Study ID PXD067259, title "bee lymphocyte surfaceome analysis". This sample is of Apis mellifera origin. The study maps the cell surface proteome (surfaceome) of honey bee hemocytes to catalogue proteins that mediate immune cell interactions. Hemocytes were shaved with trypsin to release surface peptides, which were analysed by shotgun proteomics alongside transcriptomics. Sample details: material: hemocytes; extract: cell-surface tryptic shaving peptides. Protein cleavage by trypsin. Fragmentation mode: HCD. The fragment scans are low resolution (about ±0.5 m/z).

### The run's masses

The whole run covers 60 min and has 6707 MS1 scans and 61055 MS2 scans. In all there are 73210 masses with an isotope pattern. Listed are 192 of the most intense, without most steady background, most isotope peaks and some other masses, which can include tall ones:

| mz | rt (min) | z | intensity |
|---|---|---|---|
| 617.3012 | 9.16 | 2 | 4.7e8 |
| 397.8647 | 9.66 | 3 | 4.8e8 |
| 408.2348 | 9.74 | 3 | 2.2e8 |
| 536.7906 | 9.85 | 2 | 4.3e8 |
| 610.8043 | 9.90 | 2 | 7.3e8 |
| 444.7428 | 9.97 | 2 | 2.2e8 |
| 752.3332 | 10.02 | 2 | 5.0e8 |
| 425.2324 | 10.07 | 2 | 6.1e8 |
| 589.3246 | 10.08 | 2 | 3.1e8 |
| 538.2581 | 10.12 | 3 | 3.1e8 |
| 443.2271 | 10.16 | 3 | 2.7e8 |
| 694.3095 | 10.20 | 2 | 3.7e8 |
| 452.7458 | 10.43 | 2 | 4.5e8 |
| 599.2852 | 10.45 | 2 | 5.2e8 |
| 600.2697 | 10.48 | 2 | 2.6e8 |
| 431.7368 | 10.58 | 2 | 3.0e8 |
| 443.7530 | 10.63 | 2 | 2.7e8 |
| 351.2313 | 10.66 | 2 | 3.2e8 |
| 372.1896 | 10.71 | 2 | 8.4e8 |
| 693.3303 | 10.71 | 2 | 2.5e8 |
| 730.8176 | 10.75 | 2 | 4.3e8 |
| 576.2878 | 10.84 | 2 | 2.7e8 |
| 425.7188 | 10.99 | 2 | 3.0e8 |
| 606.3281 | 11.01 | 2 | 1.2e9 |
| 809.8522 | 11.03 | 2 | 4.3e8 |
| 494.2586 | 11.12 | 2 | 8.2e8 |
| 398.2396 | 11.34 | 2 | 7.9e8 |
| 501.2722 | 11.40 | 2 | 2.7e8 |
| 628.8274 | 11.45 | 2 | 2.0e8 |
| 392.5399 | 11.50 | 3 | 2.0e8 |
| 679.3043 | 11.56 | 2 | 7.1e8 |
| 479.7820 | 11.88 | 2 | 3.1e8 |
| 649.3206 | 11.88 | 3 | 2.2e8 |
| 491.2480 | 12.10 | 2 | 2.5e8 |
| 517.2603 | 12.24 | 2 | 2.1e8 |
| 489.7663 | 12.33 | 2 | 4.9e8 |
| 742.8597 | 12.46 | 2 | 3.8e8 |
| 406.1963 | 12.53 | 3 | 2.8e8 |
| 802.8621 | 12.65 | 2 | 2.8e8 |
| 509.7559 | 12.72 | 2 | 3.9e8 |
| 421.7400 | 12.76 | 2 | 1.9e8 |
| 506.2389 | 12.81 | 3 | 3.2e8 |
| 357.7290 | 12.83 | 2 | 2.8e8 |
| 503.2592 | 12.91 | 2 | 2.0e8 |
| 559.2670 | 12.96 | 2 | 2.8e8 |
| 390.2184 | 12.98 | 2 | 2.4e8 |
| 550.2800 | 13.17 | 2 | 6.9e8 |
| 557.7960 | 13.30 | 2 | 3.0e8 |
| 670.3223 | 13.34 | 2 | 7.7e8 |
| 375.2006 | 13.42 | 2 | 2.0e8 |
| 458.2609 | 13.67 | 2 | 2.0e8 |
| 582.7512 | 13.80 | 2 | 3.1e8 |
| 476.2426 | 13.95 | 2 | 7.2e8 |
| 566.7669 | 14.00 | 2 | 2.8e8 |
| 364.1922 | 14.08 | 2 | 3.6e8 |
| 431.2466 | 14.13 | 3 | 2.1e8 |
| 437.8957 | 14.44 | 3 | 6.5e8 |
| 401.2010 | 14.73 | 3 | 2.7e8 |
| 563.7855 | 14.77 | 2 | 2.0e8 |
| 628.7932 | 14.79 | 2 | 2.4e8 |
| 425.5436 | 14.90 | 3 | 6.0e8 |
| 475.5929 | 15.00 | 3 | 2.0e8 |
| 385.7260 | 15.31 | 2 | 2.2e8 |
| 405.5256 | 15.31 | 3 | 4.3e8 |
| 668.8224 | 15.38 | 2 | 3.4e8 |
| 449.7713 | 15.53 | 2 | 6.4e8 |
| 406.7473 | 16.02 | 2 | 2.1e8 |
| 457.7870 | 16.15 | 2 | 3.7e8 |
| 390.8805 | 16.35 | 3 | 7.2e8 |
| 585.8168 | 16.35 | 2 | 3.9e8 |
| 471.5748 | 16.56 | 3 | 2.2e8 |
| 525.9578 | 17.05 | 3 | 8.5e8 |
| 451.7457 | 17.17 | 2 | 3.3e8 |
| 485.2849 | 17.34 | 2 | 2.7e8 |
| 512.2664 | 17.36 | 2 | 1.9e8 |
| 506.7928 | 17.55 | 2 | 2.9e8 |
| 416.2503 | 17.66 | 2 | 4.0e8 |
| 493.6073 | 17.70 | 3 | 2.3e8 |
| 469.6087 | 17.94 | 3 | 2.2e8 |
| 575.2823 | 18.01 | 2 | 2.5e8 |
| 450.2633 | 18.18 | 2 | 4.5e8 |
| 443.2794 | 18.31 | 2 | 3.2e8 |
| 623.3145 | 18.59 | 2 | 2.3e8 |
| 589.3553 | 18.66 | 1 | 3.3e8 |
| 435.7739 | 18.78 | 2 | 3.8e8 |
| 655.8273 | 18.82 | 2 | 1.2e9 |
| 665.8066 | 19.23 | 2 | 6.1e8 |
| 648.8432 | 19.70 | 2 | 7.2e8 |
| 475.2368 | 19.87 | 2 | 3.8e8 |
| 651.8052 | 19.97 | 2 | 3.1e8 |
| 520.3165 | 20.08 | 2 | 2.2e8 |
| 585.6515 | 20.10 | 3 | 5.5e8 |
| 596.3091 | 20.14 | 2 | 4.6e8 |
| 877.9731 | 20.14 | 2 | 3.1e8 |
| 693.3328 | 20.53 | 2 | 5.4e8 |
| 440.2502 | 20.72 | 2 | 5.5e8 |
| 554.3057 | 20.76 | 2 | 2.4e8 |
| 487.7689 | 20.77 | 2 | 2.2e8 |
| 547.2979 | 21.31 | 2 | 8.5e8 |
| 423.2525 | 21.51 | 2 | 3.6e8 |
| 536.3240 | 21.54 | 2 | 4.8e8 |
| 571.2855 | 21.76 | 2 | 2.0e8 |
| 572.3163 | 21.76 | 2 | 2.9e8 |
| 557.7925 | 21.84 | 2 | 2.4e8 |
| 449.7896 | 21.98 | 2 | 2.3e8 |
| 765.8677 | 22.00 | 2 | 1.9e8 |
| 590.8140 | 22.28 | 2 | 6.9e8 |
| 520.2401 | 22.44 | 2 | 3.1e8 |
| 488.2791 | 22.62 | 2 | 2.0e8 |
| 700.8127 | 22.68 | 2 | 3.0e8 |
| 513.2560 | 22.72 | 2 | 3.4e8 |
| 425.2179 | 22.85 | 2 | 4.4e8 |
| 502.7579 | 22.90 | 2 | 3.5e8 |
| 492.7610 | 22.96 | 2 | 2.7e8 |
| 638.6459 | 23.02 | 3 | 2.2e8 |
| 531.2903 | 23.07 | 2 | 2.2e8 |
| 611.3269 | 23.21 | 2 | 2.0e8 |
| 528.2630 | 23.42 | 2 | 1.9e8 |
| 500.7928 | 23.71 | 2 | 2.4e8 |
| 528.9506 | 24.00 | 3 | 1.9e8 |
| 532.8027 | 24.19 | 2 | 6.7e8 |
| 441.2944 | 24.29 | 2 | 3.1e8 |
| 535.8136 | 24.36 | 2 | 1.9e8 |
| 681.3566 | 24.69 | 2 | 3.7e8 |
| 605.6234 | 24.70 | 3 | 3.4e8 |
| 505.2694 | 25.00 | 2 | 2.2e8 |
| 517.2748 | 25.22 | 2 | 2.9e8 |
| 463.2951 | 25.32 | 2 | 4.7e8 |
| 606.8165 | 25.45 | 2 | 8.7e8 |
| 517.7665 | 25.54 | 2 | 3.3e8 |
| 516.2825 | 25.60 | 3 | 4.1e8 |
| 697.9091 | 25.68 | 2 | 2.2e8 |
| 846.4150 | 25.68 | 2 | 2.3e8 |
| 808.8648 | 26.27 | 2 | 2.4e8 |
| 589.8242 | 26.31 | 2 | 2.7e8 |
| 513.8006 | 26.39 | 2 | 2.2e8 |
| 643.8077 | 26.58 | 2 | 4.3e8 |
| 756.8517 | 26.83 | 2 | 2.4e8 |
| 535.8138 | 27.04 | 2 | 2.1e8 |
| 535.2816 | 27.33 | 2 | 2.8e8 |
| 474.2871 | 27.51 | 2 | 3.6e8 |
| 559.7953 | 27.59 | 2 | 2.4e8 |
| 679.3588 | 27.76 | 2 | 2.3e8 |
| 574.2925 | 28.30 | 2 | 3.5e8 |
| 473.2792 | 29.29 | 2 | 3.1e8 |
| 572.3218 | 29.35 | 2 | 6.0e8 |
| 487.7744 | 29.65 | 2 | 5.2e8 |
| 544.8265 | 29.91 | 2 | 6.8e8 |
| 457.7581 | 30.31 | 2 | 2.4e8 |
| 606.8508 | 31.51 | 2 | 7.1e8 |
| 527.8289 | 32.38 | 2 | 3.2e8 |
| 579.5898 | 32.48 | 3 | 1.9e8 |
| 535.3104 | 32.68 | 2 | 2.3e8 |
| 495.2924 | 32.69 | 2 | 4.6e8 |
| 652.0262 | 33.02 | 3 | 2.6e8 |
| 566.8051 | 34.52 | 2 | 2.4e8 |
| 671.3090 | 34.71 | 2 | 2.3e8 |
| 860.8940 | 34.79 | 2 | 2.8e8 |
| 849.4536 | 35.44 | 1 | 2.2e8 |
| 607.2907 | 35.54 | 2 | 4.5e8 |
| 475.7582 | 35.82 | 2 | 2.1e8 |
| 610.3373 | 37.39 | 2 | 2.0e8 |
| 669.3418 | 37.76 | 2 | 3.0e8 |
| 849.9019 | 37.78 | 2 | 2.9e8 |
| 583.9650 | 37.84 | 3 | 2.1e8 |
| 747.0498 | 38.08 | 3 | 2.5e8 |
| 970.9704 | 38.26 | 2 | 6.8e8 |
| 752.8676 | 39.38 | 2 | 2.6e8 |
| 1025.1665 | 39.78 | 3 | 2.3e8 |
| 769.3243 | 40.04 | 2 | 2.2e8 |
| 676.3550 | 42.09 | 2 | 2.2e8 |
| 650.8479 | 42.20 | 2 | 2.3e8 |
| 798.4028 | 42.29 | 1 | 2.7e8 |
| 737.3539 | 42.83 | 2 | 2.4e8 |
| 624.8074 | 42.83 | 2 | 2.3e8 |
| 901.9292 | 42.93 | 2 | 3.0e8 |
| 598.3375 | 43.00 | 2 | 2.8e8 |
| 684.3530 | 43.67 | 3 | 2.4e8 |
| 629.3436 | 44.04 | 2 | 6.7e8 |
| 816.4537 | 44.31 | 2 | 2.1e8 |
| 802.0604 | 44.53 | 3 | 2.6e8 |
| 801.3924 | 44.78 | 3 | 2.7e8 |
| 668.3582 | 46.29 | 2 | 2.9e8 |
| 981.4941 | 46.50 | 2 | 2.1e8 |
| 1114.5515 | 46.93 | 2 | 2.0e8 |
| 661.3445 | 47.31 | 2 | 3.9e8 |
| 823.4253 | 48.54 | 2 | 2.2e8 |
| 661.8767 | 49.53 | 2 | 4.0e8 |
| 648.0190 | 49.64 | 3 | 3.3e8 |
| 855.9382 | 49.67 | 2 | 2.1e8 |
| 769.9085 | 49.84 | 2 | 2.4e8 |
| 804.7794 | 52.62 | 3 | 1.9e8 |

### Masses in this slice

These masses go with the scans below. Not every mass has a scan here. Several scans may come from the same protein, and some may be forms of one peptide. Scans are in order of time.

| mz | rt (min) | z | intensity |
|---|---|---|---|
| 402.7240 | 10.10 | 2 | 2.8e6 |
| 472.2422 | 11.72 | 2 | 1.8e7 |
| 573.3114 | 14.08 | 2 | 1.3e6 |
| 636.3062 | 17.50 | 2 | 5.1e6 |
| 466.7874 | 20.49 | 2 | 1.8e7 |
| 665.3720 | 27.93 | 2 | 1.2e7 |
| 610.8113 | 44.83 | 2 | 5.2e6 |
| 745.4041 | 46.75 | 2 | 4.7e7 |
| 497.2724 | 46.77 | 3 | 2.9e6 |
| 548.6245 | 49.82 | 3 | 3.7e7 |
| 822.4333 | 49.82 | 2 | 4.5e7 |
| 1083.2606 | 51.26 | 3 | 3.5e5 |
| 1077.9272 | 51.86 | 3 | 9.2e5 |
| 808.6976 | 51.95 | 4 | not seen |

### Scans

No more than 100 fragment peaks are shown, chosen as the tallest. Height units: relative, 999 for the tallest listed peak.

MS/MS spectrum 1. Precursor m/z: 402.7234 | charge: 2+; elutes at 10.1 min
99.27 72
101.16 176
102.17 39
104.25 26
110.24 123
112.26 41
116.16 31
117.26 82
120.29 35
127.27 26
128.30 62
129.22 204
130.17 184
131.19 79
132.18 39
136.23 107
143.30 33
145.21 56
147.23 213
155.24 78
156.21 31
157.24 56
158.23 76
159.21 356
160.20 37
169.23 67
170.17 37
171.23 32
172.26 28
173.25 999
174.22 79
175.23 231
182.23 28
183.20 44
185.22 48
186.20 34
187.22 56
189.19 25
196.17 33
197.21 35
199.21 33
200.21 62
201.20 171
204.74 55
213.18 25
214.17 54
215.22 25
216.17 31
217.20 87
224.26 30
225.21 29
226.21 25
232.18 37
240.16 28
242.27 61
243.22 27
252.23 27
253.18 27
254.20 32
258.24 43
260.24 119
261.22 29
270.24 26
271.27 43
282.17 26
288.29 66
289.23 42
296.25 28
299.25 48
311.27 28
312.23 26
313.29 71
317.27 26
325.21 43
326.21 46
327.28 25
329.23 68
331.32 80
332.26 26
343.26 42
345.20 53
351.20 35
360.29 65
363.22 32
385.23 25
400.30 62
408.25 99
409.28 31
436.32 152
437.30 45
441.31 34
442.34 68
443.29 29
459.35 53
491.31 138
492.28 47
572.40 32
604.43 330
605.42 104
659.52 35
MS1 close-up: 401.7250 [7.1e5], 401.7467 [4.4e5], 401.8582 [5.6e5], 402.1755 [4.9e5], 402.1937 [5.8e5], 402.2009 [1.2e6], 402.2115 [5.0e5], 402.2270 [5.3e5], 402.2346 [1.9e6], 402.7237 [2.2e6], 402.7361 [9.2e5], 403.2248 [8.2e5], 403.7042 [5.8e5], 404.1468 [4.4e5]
Explained peaks: 175.23 -> y1, 232.18 -> y2, 360.29 -> y3, 491.31 -> y4, 604.43 -> y5, 201.20 -> b2, 183.20 -> b2-H2O, 296.25 -> b3-H2O, 173.25 -> a2, 492.28 -> y4 isotope, 605.42 -> y5 isotope
Call: TVLMQGR (medium)
From: Large ribosomal subunit protein eL18 (102654426, A0A7M7GSV9), if the peptide is right

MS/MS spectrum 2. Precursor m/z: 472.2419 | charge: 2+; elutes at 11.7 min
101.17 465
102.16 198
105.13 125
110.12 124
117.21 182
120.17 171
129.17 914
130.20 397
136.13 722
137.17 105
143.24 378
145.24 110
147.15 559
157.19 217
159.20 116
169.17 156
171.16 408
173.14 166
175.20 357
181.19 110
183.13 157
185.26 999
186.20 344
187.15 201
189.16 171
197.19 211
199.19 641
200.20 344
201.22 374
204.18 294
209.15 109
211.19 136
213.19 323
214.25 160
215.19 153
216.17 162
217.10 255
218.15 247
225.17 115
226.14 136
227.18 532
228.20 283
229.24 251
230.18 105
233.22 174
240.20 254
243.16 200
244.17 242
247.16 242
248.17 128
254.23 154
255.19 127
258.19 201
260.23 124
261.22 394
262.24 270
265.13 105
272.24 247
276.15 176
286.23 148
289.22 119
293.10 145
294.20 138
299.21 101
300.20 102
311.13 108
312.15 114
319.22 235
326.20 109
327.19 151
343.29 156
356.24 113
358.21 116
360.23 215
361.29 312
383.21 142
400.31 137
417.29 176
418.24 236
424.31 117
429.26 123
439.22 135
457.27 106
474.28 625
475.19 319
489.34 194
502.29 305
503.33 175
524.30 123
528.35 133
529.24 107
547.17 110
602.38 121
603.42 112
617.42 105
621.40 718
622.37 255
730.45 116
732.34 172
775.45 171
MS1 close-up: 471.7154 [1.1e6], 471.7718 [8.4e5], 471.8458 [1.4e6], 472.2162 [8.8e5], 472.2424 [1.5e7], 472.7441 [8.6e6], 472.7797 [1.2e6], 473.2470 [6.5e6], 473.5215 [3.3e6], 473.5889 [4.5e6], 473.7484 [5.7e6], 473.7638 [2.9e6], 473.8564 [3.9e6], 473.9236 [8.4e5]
Explained peaks: none made
Call: none found

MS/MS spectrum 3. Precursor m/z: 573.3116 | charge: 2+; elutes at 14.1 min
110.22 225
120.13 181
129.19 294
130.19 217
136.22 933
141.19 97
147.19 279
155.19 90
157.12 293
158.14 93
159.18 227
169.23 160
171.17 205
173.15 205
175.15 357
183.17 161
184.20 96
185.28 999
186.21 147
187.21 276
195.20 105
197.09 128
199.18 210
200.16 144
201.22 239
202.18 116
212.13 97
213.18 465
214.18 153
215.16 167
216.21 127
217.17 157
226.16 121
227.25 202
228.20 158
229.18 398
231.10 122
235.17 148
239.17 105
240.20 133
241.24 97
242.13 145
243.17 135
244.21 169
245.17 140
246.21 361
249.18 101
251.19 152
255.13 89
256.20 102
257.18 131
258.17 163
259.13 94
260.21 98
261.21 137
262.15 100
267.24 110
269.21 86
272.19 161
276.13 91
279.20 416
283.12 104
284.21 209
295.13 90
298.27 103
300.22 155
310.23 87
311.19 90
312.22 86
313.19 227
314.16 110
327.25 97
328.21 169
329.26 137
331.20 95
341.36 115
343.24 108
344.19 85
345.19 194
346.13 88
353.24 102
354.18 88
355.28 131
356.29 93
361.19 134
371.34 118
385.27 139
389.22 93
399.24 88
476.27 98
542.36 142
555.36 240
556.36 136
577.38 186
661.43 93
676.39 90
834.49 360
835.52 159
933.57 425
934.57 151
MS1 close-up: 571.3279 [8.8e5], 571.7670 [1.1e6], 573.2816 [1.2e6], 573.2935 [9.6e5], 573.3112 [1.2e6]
Explained peaks: 175.15 -> y1, 246.21 -> y2, 361.19 -> y3, 476.27 -> y4, 577.38 -> y5, 676.39 -> y6, 834.49 -> y8, 933.57 -> y9, 213.18 -> b2, 157.12 -> y1-H2O, 229.18 -> y2-NH3, 343.24 -> y3-H2O, 195.20 -> b2-H2O, 185.28 -> a2, 284.21 -> a3, 835.52 -> y8 isotope, 934.57 -> y9 isotope
Call: VIVGTVTDDAR (high)
From: Large ribosomal subunit protein eL18 (102654426, A0A7M7GSV9)

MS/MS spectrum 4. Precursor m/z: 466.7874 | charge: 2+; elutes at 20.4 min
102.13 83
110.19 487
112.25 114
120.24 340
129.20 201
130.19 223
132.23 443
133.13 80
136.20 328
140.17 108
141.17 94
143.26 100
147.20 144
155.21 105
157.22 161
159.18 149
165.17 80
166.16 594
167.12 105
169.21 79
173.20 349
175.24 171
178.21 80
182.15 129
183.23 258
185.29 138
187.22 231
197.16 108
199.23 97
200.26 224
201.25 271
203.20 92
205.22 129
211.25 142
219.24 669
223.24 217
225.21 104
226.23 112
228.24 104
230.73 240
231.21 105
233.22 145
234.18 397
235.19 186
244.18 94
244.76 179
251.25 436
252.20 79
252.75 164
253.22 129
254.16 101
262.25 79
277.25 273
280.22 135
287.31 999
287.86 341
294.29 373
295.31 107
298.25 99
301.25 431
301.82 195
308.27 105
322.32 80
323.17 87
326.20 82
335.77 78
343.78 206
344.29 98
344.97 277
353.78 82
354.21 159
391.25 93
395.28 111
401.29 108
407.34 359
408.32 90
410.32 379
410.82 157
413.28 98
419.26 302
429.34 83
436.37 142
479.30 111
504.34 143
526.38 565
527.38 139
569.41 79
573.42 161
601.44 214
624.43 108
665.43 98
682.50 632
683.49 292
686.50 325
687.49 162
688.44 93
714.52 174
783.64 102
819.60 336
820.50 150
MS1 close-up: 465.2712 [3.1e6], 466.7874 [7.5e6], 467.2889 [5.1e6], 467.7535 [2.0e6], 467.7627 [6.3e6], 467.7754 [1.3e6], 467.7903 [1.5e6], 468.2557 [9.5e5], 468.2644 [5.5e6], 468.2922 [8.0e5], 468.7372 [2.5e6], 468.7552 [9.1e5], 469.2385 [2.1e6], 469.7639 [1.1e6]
Explained peaks: 132.23 -> y1, 219.24 -> y2, 429.34 -> y4, 526.38 -> y5, 682.50 -> y6, 819.60 -> y7, 410.32 -> y7++, 251.25 -> b2, 407.34 -> b3, 504.34 -> b4, 601.44 -> b5, 301.25 -> b5++, 714.52 -> b6, 201.25 -> y2-H2O, 233.22 -> b2-H2O, 223.24 -> a2, 110.19 -> imm(H), 408.32 -> b3 isotope, 527.38 -> y5 isotope, 683.49 -> y6 isotope, 820.50 -> y7 isotope
Call: IHRPPISL (high)
From: Large ribosomal subunit protein eL18 (102654426, A0A7M7GSV9)

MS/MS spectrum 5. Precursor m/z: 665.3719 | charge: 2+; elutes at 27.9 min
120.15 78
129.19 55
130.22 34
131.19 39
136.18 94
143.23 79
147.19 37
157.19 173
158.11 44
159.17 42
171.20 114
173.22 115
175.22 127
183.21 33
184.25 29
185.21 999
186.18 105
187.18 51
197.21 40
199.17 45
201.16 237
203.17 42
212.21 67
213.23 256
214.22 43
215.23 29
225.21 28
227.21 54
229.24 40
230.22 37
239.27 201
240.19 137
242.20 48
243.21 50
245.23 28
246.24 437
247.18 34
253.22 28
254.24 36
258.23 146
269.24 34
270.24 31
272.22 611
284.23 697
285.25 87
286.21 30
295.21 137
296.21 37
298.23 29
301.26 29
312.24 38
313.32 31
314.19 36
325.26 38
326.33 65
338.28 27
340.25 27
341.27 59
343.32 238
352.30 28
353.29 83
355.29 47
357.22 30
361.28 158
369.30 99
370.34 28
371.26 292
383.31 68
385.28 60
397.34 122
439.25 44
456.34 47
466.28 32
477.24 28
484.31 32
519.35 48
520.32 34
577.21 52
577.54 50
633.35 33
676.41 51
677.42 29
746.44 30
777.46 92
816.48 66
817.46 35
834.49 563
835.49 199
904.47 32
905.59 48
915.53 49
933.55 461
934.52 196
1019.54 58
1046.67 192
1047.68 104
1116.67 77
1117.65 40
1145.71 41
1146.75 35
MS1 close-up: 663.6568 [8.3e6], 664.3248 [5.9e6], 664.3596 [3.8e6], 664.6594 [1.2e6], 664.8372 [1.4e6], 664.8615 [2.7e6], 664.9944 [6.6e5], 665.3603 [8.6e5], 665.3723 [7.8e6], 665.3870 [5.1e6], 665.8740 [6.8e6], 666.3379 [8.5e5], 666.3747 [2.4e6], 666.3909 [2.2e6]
Relative to scan 3, the neutral mass is about 184.12 Da heavier. Recurring here: scan 3's y1, y2, y3, y6, y8 and y9. Moved by the same mass: that scan's b2 to 397.34 (b4 here).
Explained peaks: 175.22 -> y1, 246.24 -> y2, 361.28 -> y3, 676.41 -> y6, 777.46 -> y7, 834.49 -> y8, 933.55 -> y9, 1046.67 -> y10, 1145.71 -> y11, 185.21 -> b2, 284.23 -> b3, 397.34 -> b4, 229.24 -> y2-NH3, 343.32 -> y3-H2O, 816.48 -> y8-H2O, 915.53 -> y9-H2O, 369.30 -> a4, 157.19 -> a2 or y1-H2O, 677.42 -> y6 isotope, 835.49 -> y8 isotope, 934.52 -> y9 isotope, 1047.68 -> y10 isotope, 1146.75 -> y11 isotope
Call: IAVIVGTVTDDAR (high)
From: Large ribosomal subunit protein eL18 (102654426, A0A7M7GSV9)

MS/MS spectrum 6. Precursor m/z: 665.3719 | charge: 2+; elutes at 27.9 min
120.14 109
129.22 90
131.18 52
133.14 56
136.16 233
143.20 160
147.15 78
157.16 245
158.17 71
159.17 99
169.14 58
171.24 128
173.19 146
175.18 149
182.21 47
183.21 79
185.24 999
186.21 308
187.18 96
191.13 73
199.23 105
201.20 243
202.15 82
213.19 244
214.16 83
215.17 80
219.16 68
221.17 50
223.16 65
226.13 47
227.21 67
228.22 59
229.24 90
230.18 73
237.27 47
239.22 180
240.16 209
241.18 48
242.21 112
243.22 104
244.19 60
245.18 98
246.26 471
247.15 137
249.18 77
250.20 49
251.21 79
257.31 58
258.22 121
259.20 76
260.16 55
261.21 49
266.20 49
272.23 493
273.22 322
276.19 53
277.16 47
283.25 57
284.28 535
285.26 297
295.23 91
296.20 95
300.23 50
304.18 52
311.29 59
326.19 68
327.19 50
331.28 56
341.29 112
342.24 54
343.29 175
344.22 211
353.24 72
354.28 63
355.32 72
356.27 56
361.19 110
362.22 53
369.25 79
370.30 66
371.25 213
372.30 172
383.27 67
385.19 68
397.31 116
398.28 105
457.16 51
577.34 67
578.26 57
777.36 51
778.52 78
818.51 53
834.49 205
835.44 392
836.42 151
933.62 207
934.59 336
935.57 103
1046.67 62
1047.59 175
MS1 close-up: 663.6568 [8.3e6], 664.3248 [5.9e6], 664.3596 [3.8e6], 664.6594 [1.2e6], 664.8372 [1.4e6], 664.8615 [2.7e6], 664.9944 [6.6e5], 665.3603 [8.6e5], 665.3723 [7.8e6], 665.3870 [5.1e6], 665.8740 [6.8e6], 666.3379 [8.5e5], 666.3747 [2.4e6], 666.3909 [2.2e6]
The same precursor as scan 5 and at about the same time. The peaks in common include scan 5's b4, y1, y2, y3, y7, y8, y9 and y10.
Explained peaks: 175.18 -> y1, 246.26 -> y2, 361.19 -> y3, 577.34 -> y5, 777.36 -> y7, 834.49 -> y8, 933.62 -> y9, 1046.67 -> y10, 185.24 -> b2, 284.28 -> b3, 397.31 -> b4, 229.24 -> y2-NH3, 343.29 -> y3-H2O, 344.22 -> y3-NH3, 266.20 -> b3-H2O, 157.16 -> y1-H2O or a2
Call: IAVIVGTVTDDAR (high)
From: Large ribosomal subunit protein eL18 (102654426, A0A7M7GSV9)

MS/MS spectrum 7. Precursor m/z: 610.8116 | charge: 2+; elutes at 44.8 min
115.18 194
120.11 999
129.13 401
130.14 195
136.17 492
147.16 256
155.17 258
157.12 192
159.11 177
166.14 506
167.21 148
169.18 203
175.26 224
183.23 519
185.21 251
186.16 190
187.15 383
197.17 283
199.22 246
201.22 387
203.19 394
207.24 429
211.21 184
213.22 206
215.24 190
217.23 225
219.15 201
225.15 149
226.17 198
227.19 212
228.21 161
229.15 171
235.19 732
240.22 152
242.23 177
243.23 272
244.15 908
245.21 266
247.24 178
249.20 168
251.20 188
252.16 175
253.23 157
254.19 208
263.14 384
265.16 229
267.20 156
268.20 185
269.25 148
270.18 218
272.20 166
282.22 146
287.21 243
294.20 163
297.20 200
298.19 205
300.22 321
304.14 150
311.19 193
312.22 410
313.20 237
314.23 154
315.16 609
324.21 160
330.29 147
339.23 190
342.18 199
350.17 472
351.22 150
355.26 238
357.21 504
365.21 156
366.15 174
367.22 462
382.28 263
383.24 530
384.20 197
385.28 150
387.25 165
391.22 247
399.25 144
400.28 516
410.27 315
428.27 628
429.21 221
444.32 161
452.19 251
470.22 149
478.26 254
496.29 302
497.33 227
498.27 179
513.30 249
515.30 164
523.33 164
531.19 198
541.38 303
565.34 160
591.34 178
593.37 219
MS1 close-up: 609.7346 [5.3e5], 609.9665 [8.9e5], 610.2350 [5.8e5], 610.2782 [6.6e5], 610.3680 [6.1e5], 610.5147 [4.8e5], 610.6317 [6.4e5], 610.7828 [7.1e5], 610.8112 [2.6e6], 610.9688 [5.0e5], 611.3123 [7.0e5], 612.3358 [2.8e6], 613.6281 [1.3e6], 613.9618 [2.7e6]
Explained peaks: 203.19 -> y2, 593.37 -> y5, 129.13 -> b2, 186.16 -> b3, 315.16 -> b4, 428.27 -> b5, 541.38 -> b6, 185.21 -> y2-H2O, 297.20 -> b4-H2O, 410.27 -> b5-H2O, 523.33 -> b6-H2O, 287.21 -> a4, 120.11 -> imm(F)
Call: AGGELISFDQLA (medium)
From: Large ribosomal subunit protein eL18 (102654426, A0A7M7GSV9), if the peptide is right

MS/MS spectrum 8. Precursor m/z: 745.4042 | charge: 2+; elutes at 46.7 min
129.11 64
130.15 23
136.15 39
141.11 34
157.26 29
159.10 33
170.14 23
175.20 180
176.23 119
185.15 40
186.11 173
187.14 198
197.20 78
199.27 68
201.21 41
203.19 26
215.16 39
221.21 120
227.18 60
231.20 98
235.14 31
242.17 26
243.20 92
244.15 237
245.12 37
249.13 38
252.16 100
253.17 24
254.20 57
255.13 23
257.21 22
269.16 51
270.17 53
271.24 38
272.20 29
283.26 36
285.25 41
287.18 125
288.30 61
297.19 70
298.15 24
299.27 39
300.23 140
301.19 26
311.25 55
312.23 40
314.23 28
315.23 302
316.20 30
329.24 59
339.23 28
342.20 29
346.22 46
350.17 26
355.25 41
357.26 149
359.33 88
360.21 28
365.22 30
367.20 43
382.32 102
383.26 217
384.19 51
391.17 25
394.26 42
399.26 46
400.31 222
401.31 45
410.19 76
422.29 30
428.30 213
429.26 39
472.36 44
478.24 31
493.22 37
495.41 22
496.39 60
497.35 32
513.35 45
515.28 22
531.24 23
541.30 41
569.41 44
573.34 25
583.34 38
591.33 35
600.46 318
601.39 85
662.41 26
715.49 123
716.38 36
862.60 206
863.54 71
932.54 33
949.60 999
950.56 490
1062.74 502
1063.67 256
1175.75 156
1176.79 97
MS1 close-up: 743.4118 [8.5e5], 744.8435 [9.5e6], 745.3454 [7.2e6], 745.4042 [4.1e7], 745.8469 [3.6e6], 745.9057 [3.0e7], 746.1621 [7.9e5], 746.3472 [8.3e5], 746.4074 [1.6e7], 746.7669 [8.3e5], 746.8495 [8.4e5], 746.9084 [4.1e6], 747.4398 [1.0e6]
Explained peaks: 175.20 -> y1, 288.30 -> y2, 359.33 -> y3, 472.36 -> y4, 600.46 -> y5, 715.49 -> y6, 862.60 -> y7, 949.60 -> y8, 1062.74 -> y9, 1175.75 -> y10, 129.11 -> b2, 186.11 -> b3, 315.23 -> b4, 428.30 -> b5, 541.30 -> b6, 157.26 -> y1-H2O, 932.54 -> y8-NH3, 297.19 -> b4-H2O, 410.19 -> b5-H2O, 287.18 -> a4, 400.31 -> a5, 513.35 -> a6, 360.21 -> y3 isotope, 429.26 -> b5 isotope, 601.39 -> y5 isotope, 716.38 -> y6 isotope, 863.54 -> y7 isotope, 950.56 -> y8 isotope, 1063.67 -> y9 isotope, 1176.79 -> y10 isotope
Call: AGGELISFDQLALR (high)
From: Large ribosomal subunit protein eL18 (102654426, A0A7M7GSV9)

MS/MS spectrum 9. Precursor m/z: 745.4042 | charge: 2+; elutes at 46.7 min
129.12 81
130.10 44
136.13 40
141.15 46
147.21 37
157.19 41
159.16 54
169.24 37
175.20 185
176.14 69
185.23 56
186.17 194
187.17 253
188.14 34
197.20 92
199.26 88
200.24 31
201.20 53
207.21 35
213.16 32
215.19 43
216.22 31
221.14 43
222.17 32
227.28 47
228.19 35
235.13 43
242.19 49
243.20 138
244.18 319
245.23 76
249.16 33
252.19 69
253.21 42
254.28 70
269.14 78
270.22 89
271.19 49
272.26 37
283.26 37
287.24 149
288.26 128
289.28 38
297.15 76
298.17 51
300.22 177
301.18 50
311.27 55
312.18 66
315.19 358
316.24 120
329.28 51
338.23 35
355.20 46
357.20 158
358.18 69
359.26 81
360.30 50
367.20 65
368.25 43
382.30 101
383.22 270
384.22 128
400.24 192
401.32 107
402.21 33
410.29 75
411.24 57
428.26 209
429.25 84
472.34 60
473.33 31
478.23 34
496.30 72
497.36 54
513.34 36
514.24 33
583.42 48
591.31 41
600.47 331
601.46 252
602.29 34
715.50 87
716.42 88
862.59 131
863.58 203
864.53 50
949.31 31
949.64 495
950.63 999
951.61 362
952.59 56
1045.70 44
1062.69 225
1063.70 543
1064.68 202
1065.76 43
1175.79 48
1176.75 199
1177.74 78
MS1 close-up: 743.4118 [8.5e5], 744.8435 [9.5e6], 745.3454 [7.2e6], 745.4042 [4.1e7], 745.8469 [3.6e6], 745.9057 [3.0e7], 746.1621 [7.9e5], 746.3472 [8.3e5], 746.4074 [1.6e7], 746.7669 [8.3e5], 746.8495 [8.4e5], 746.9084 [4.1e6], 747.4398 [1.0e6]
Same precursor as scan 8 and at about the same time. Recurring here: that scan's y3, y4, y5, y6, y7, y8, y9 and y10.
Explained peaks: 175.20 -> y1, 288.26 -> y2, 359.26 -> y3, 472.34 -> y4, 600.47 -> y5, 715.50 -> y6, 862.59 -> y7, 949.64 -> y8, 1062.69 -> y9, 1175.79 -> y10, 129.12 -> b2, 186.17 -> b3, 315.19 -> b4, 428.26 -> b5, 157.19 -> y1-H2O, 270.22 -> y2-H2O, 583.42 -> y5-NH3, 1045.70 -> y9-NH3, 297.15 -> b4-H2O, 410.29 -> b5-H2O, 287.24 -> a4, 400.24 -> a5, 513.34 -> a6, 429.25 -> b5 isotope
Call: AGGELISFDQLALR (high)
From: Large ribosomal subunit protein eL18 (102654426, A0A7M7GSV9)

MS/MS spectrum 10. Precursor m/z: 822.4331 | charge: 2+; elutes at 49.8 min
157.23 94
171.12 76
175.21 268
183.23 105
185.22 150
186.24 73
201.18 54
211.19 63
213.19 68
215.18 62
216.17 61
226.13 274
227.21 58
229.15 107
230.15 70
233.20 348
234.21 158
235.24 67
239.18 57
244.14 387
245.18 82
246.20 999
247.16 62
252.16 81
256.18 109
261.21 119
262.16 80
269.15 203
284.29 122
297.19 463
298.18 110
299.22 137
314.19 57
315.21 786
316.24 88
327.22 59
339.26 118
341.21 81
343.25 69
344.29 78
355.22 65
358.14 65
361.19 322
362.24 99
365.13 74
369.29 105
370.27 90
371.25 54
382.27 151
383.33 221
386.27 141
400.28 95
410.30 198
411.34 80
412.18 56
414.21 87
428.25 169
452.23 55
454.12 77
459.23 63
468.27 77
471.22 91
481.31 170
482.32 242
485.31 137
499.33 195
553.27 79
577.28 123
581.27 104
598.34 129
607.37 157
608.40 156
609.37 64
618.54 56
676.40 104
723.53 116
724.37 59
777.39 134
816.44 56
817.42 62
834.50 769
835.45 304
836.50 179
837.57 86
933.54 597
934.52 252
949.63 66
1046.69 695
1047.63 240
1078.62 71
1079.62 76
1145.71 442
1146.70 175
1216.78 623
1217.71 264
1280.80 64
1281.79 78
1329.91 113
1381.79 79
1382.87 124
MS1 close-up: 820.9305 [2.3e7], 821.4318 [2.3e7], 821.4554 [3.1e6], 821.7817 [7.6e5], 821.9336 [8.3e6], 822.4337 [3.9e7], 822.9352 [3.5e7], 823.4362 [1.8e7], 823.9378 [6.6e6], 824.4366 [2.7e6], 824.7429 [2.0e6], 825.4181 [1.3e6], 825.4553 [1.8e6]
Compared with scan 5, this peptide measures about 314.12 Da heavier. The peaks in common include that scan's y2, y3, y6, y7, y8, y9, y10 and y11. Moved by the same mass: scan 5's b2 to 499.33 (b5 here), b3 to 598.34 (b6 here).
Explained peaks: 175.21 -> y1, 246.20 -> y2, 361.19 -> y3, 577.28 -> y5, 676.40 -> y6, 777.39 -> y7, 834.50 -> y8, 933.54 -> y9, 1046.69 -> y10, 1145.71 -> y11, 1216.78 -> y12, 1329.91 -> y13, 244.14 -> b2, 315.21 -> b3, 428.25 -> b4, 499.33 -> b5, 598.34 -> b6, 157.23 -> y1-H2O, 343.25 -> y3-H2O, 344.29 -> y3-NH3, 459.23 -> y4-NH3, 816.44 -> y8-H2O, 817.42 -> y8-NH3, 1382.87 -> y14-H2O, 226.13 -> b2-H2O, 297.19 -> b3-H2O, 410.30 -> b4-H2O, 481.31 -> b5-H2O, 482.32 -> b5-NH3, 581.27 -> b6-NH3, 1381.79 -> b14-NH3, 400.28 -> a4, 362.24 -> y3 isotope, 835.45 -> y8 isotope, 934.52 -> y9 isotope, 1047.63 -> y10 isotope, 1146.70 -> y11 isotope, 1217.71 -> y12 isotope
Call: ENAIAVIVGTVTDDAR (high)
From: Large ribosomal subunit protein eL18 (102654426, A0A7M7GSV9)

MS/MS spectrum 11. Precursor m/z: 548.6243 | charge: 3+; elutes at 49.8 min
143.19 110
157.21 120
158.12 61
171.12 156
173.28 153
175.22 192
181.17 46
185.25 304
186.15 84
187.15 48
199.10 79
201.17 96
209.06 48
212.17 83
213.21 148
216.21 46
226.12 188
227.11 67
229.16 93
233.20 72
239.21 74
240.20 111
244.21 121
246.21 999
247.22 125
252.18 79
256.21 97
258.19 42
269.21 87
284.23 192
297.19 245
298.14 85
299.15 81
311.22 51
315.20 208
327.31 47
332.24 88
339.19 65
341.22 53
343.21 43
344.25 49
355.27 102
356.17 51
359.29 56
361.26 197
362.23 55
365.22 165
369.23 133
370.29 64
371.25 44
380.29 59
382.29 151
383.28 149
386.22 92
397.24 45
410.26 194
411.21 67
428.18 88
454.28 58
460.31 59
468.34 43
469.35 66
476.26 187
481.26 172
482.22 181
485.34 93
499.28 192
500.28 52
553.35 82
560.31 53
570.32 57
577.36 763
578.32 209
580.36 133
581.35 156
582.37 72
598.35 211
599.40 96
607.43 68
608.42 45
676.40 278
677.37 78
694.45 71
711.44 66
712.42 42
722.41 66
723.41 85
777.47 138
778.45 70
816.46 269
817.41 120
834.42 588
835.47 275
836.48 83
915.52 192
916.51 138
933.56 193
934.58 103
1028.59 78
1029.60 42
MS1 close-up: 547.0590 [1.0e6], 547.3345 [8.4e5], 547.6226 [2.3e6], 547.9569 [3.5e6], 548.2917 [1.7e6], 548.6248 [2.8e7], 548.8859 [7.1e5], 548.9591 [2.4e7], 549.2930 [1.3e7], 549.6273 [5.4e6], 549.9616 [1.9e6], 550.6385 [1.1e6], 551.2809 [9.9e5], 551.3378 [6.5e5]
Same neutral mass as scan 10, at another charge and at about the same time. The peaks in common include that scan's y1, y2, y3, y5, y6, y7, y8 and y9.
Explained peaks: 175.22 -> y1, 246.21 -> y2, 361.26 -> y3, 181.17 -> y3++, 476.26 -> y4, 577.36 -> y5, 676.40 -> y6, 777.47 -> y7, 834.42 -> y8, 933.56 -> y9, 244.21 -> b2, 315.20 -> b3, 428.18 -> b4, 499.28 -> b5, 598.35 -> b6, 711.44 -> b7, 157.21 -> y1-H2O, 229.16 -> y2-NH3, 343.21 -> y3-H2O, 344.25 -> y3-NH3, 560.31 -> y5-NH3, 1028.59 -> y10-H2O, 226.12 -> b2-H2O, 297.19 -> b3-H2O, 410.26 -> b4-H2O, 481.26 -> b5-H2O, 580.36 -> b6-H2O, 581.35 -> b6-NH3, 694.45 -> b7-NH3, 216.21 -> a2, 362.23 -> y3 isotope, 500.28 -> b5 isotope, 578.32 -> y5 isotope, 582.37 -> b6-NH3 isotope, 599.40 -> b6 isotope, 677.37 -> y6 isotope, 778.45 -> y7 isotope, 835.47 -> y8 isotope, 934.58 -> y9 isotope
Call: ENAIAVIVGTVTDDAR (high)
From: Large ribosomal subunit protein eL18 (102654426, A0A7M7GSV9)

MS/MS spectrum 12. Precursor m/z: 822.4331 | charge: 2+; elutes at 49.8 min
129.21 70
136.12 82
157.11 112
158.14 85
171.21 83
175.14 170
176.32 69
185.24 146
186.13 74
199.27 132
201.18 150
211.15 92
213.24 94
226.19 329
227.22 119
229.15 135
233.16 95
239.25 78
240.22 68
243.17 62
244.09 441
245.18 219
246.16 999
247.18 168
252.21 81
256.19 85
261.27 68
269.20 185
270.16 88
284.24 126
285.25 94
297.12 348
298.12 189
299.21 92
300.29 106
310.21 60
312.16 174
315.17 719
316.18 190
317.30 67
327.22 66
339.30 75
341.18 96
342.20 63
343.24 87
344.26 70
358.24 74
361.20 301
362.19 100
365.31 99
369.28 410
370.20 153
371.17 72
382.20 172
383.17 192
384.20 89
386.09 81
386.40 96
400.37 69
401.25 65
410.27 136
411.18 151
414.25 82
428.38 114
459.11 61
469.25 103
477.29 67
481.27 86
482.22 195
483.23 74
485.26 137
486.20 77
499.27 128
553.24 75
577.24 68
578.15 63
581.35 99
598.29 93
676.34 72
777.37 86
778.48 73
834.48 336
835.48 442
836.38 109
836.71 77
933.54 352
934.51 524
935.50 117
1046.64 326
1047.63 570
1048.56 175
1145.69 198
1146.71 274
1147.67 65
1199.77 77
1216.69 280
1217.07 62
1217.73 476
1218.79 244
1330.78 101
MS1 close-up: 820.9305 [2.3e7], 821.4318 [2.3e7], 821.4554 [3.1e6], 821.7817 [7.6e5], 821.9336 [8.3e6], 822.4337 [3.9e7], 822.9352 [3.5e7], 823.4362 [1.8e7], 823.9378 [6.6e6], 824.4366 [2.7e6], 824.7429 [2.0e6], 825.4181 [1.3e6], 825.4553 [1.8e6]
Same precursor as scan 10 and at about the same time. The peaks in common include that scan's y5, y6, y7, y8, y9, y10, y11 and y12.
Explained peaks: 175.14 -> y1, 246.16 -> y2, 361.20 -> y3, 577.24 -> y5, 676.34 -> y6, 777.37 -> y7, 834.48 -> y8, 933.54 -> y9, 1046.64 -> y10, 1145.69 -> y11, 1216.69 -> y12, 244.09 -> b2, 315.17 -> b3, 428.38 -> b4, 499.27 -> b5, 598.29 -> b6, 157.11 -> y1-H2O, 229.15 -> y2-NH3, 343.24 -> y3-H2O, 1199.77 -> y12-NH3, 226.19 -> b2-H2O, 297.12 -> b3-H2O, 410.27 -> b4-H2O, 411.18 -> b4-NH3, 481.27 -> b5-H2O, 482.22 -> b5-NH3, 581.35 -> b6-NH3, 400.37 -> a4, 362.19 -> y3 isotope, 483.23 -> b5-NH3 isotope
Call: ENAIAVIVGTVTDDAR (high)
From: Large ribosomal subunit protein eL18 (102654426, A0A7M7GSV9)

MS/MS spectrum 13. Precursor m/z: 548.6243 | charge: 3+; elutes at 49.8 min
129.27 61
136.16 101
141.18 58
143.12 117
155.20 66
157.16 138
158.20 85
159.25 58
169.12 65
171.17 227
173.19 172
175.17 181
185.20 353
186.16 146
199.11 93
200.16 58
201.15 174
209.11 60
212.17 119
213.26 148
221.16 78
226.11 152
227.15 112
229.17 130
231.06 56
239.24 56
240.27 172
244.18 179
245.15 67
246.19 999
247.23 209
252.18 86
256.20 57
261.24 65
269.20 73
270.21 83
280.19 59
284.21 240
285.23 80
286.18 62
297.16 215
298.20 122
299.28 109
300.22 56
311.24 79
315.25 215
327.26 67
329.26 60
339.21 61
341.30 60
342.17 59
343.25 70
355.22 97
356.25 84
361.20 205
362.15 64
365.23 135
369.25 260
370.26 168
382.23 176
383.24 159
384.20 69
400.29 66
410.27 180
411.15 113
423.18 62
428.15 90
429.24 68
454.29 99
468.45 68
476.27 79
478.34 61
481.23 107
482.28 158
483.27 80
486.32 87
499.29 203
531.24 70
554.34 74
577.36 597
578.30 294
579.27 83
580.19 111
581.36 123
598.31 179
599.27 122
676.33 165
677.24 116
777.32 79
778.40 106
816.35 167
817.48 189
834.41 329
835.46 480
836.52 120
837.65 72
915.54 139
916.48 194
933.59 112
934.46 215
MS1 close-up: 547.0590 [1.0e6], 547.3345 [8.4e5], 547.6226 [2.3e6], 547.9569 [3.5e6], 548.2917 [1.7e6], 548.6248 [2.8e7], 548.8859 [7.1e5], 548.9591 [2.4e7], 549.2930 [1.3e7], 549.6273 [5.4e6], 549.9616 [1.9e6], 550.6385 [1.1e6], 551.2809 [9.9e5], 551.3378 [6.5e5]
Same precursor as scan 11 and at about the same time. Shared peaks include that scan's y2, y3, y4, y5, y6, y7, y8 and y9.
Explained peaks: 175.17 -> y1, 246.19 -> y2, 361.20 -> y3, 476.27 -> y4, 577.36 -> y5, 676.33 -> y6, 777.32 -> y7, 834.41 -> y8, 933.59 -> y9, 244.18 -> b2, 315.25 -> b3, 499.29 -> b5, 598.31 -> b6, 157.16 -> y1-H2O, 229.17 -> y2-NH3, 343.25 -> y3-H2O, 226.11 -> b2-H2O, 297.16 -> b3-H2O, 410.27 -> b4-H2O, 481.23 -> b5-H2O, 482.28 -> b5-NH3, 581.36 -> b6-NH3, 400.29 -> a4, 362.15 -> y3 isotope, 578.30 -> y5 isotope
Call: ENAIAVIVGTVTDDAR (high)
From: Large ribosomal subunit protein eL18 (102654426, A0A7M7GSV9)

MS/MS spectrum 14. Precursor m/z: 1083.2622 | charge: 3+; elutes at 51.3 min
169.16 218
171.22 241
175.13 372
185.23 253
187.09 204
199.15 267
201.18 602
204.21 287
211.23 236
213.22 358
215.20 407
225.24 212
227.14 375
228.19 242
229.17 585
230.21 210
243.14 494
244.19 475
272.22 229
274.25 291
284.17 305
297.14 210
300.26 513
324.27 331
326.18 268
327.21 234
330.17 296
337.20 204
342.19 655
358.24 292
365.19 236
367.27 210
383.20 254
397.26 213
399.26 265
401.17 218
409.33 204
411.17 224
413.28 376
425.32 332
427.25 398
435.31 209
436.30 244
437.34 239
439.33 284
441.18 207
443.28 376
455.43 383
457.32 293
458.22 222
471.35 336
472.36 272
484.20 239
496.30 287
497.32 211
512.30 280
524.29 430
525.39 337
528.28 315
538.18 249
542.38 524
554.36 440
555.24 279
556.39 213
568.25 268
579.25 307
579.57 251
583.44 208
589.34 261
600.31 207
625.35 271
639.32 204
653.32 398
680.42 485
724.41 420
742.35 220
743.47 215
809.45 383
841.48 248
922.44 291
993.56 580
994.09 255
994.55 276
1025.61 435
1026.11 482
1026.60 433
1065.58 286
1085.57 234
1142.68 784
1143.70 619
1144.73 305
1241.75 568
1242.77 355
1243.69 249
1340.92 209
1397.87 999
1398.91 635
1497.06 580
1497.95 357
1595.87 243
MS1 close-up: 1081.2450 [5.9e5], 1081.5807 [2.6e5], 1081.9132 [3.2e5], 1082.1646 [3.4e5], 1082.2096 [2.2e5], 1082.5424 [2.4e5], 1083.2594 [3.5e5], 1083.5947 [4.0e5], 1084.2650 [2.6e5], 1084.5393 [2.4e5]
Explained peaks: 175.13 -> y1, 680.42 -> y6, 809.45 -> y7, 922.44 -> y8, 1085.57 -> y9, 1142.68 -> y10, 1241.75 -> y11, 1340.92 -> y12, 1397.87 -> y13, 1497.06 -> y14, 1595.87 -> y15, 1025.61 -> y19++, 243.14 -> b2, 342.19 -> b3, 471.35 -> b4, 542.38 -> b5, 742.35 -> b7, 225.24 -> b2-H2O, 324.27 -> b3-H2O, 724.41 -> b7-H2O, 215.20 -> a2, 1143.70 -> y10 isotope, 1242.77 -> y11 isotope, 1398.91 -> y13 isotope, 1497.95 -> y14 isotope
Call: EIVEAVTILETPPM(+15.99)IVVGVVGYIETPHGLR (high)
From: 60S ribosomal protein L3 (LOC552445, A0A7M7TG21)

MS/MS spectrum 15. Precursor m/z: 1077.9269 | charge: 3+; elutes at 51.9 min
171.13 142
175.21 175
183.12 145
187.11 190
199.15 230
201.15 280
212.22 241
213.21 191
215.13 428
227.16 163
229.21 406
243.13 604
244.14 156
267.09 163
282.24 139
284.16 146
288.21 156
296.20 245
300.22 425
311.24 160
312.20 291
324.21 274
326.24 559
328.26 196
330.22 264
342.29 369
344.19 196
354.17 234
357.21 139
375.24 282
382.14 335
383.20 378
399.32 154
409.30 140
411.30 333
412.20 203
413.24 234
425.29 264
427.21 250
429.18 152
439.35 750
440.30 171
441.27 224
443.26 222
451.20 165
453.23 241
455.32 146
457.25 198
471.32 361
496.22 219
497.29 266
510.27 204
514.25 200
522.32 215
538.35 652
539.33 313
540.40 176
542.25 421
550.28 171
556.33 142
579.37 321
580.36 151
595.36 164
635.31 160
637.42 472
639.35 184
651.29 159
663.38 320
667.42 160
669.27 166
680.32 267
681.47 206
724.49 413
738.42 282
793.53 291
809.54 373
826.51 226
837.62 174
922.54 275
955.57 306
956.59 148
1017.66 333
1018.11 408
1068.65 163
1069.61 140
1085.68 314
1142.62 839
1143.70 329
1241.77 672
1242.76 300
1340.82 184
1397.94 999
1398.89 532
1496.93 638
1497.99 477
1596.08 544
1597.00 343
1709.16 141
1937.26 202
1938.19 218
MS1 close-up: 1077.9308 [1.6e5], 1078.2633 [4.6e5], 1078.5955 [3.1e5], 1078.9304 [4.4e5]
Against scan 14, this peptide measures about 16.01 Da lighter. Shared peaks include that scan's y8, y9, y10, y11, y12, y13, y14 and y15. Shifted by that mass, divided by the ion's charge: that scan's y19++ to 1017.66.
Explained peaks: 175.21 -> y1, 288.21 -> y2, 579.37 -> y5, 680.32 -> y6, 809.54 -> y7, 922.54 -> y8, 1085.68 -> y9, 1142.62 -> y10, 1241.77 -> y11, 1340.82 -> y12, 1397.94 -> y13, 1496.93 -> y14, 1596.08 -> y15, 1709.16 -> y16, 1937.26 -> y18, 1017.66 -> y19++, 793.53 -> y22+++, 243.13 -> b2, 342.29 -> b3, 471.32 -> b4, 542.25 -> b5, 328.26 -> y3-NH3, 324.21 -> b3-H2O, 453.23 -> b4-H2O, 724.49 -> b7-H2O, 837.62 -> b8-H2O, 215.13 -> a2, 580.36 -> y5 isotope, 1143.70 -> y10 isotope, 1242.76 -> y11 isotope, 1398.89 -> y13 isotope, 1497.99 -> y14 isotope, 1597.00 -> y15 isotope, 1938.19 -> y18 isotope
Call: EIVEAVTILETPPMIVVGVVGYIETPHGLR (high)
From: 60S ribosomal protein L3 (LOC552445, A0A7M7TG21)

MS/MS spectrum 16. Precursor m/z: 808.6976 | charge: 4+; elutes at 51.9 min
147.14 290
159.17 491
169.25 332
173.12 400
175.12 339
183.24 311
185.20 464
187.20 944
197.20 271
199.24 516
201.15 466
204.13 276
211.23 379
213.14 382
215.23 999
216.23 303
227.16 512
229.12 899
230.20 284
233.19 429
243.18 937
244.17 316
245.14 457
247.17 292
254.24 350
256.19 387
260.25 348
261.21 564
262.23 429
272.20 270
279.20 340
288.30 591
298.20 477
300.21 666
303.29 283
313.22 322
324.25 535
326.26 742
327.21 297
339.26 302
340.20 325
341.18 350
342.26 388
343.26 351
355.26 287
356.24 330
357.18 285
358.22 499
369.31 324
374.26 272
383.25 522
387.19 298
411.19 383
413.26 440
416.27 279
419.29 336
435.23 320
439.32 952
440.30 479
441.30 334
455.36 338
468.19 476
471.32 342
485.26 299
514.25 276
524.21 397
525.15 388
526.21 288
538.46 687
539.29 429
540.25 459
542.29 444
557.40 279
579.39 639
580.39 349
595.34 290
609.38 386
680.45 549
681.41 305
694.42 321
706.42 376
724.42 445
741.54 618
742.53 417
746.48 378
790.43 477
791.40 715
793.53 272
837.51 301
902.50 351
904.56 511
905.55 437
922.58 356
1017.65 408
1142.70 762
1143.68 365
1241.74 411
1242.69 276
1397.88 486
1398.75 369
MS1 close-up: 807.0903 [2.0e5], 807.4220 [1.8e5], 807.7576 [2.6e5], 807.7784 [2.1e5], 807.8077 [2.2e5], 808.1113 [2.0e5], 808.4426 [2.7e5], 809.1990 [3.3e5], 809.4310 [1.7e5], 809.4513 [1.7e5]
Same neutral mass as scan 15, at another charge and at about the same time. Recurring here: that scan's y5, y6, y8, y10, y11, y13, y19++ and y22+++.
Explained peaks: 175.12 -> y1, 288.30 -> y2, 579.39 -> y5, 680.45 -> y6, 922.58 -> y8, 1142.70 -> y10, 1241.74 -> y11, 1397.88 -> y13, 1017.65 -> y19++, 793.53 -> y22+++, 243.18 -> b2, 342.26 -> b3, 471.32 -> b4, 542.29 -> b5, 215.23 -> a2, 681.41 -> y6 isotope, 1143.68 -> y10 isotope, 1242.69 -> y11 isotope, 1398.75 -> y13 isotope
Call: EIVEAVTILETPPMIVVGVVGYIETPHGLR (high)
From: 60S ribosomal protein L3 (LOC552445, A0A7M7TG21)

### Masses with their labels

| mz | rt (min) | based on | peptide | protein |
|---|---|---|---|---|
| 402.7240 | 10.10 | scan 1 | TVLMQGR (uncertain) | Large ribosomal subunit protein eL18 (A0A7M7GSV9), if the peptide is right |
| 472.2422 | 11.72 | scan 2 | not assigned | - |
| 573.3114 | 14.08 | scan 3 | VIVGTVTDDAR | Large ribosomal subunit protein eL18 (A0A7M7GSV9) |
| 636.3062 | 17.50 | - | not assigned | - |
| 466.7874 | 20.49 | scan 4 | IHRPPISL | Large ribosomal subunit protein eL18 (A0A7M7GSV9) |
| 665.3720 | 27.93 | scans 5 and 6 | IAVIVGTVTDDAR | Large ribosomal subunit protein eL18 (A0A7M7GSV9) |
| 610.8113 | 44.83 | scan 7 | AGGELISFDQLA (uncertain) | Large ribosomal subunit protein eL18 (A0A7M7GSV9), if the peptide is right |
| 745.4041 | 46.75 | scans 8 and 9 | AGGELISFDQLALR | Large ribosomal subunit protein eL18 (A0A7M7GSV9) |
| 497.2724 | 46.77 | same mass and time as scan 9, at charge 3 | AGGELISFDQLALR | Large ribosomal subunit protein eL18 (A0A7M7GSV9) |
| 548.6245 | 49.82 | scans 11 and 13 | ENAIAVIVGTVTDDAR | Large ribosomal subunit protein eL18 (A0A7M7GSV9) |
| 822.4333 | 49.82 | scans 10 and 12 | ENAIAVIVGTVTDDAR | Large ribosomal subunit protein eL18 (A0A7M7GSV9) |
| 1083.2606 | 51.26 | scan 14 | EIVEAVTILETPPM(+15.99)IVVGVVGYIETPHGLR | 60S ribosomal protein L3 (A0A7M7TG21) |
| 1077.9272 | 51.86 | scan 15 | EIVEAVTILETPPMIVVGVVGYIETPHGLR | 60S ribosomal protein L3 (A0A7M7TG21) |
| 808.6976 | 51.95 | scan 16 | EIVEAVTILETPPMIVVGVVGYIETPHGLR | 60S ribosomal protein L3 (A0A7M7TG21) |

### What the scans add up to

- Scans 3, 4, 5, 6, 8, 9, 10, 11, 12 and 13: 5 peptides of Large ribosomal subunit protein eL18 (102654426, A0A7M7GSV9). These scans cover residues 56-63, 76-91 and 116-129 of its 188 residues. Scans 1 and 7 may belong here too.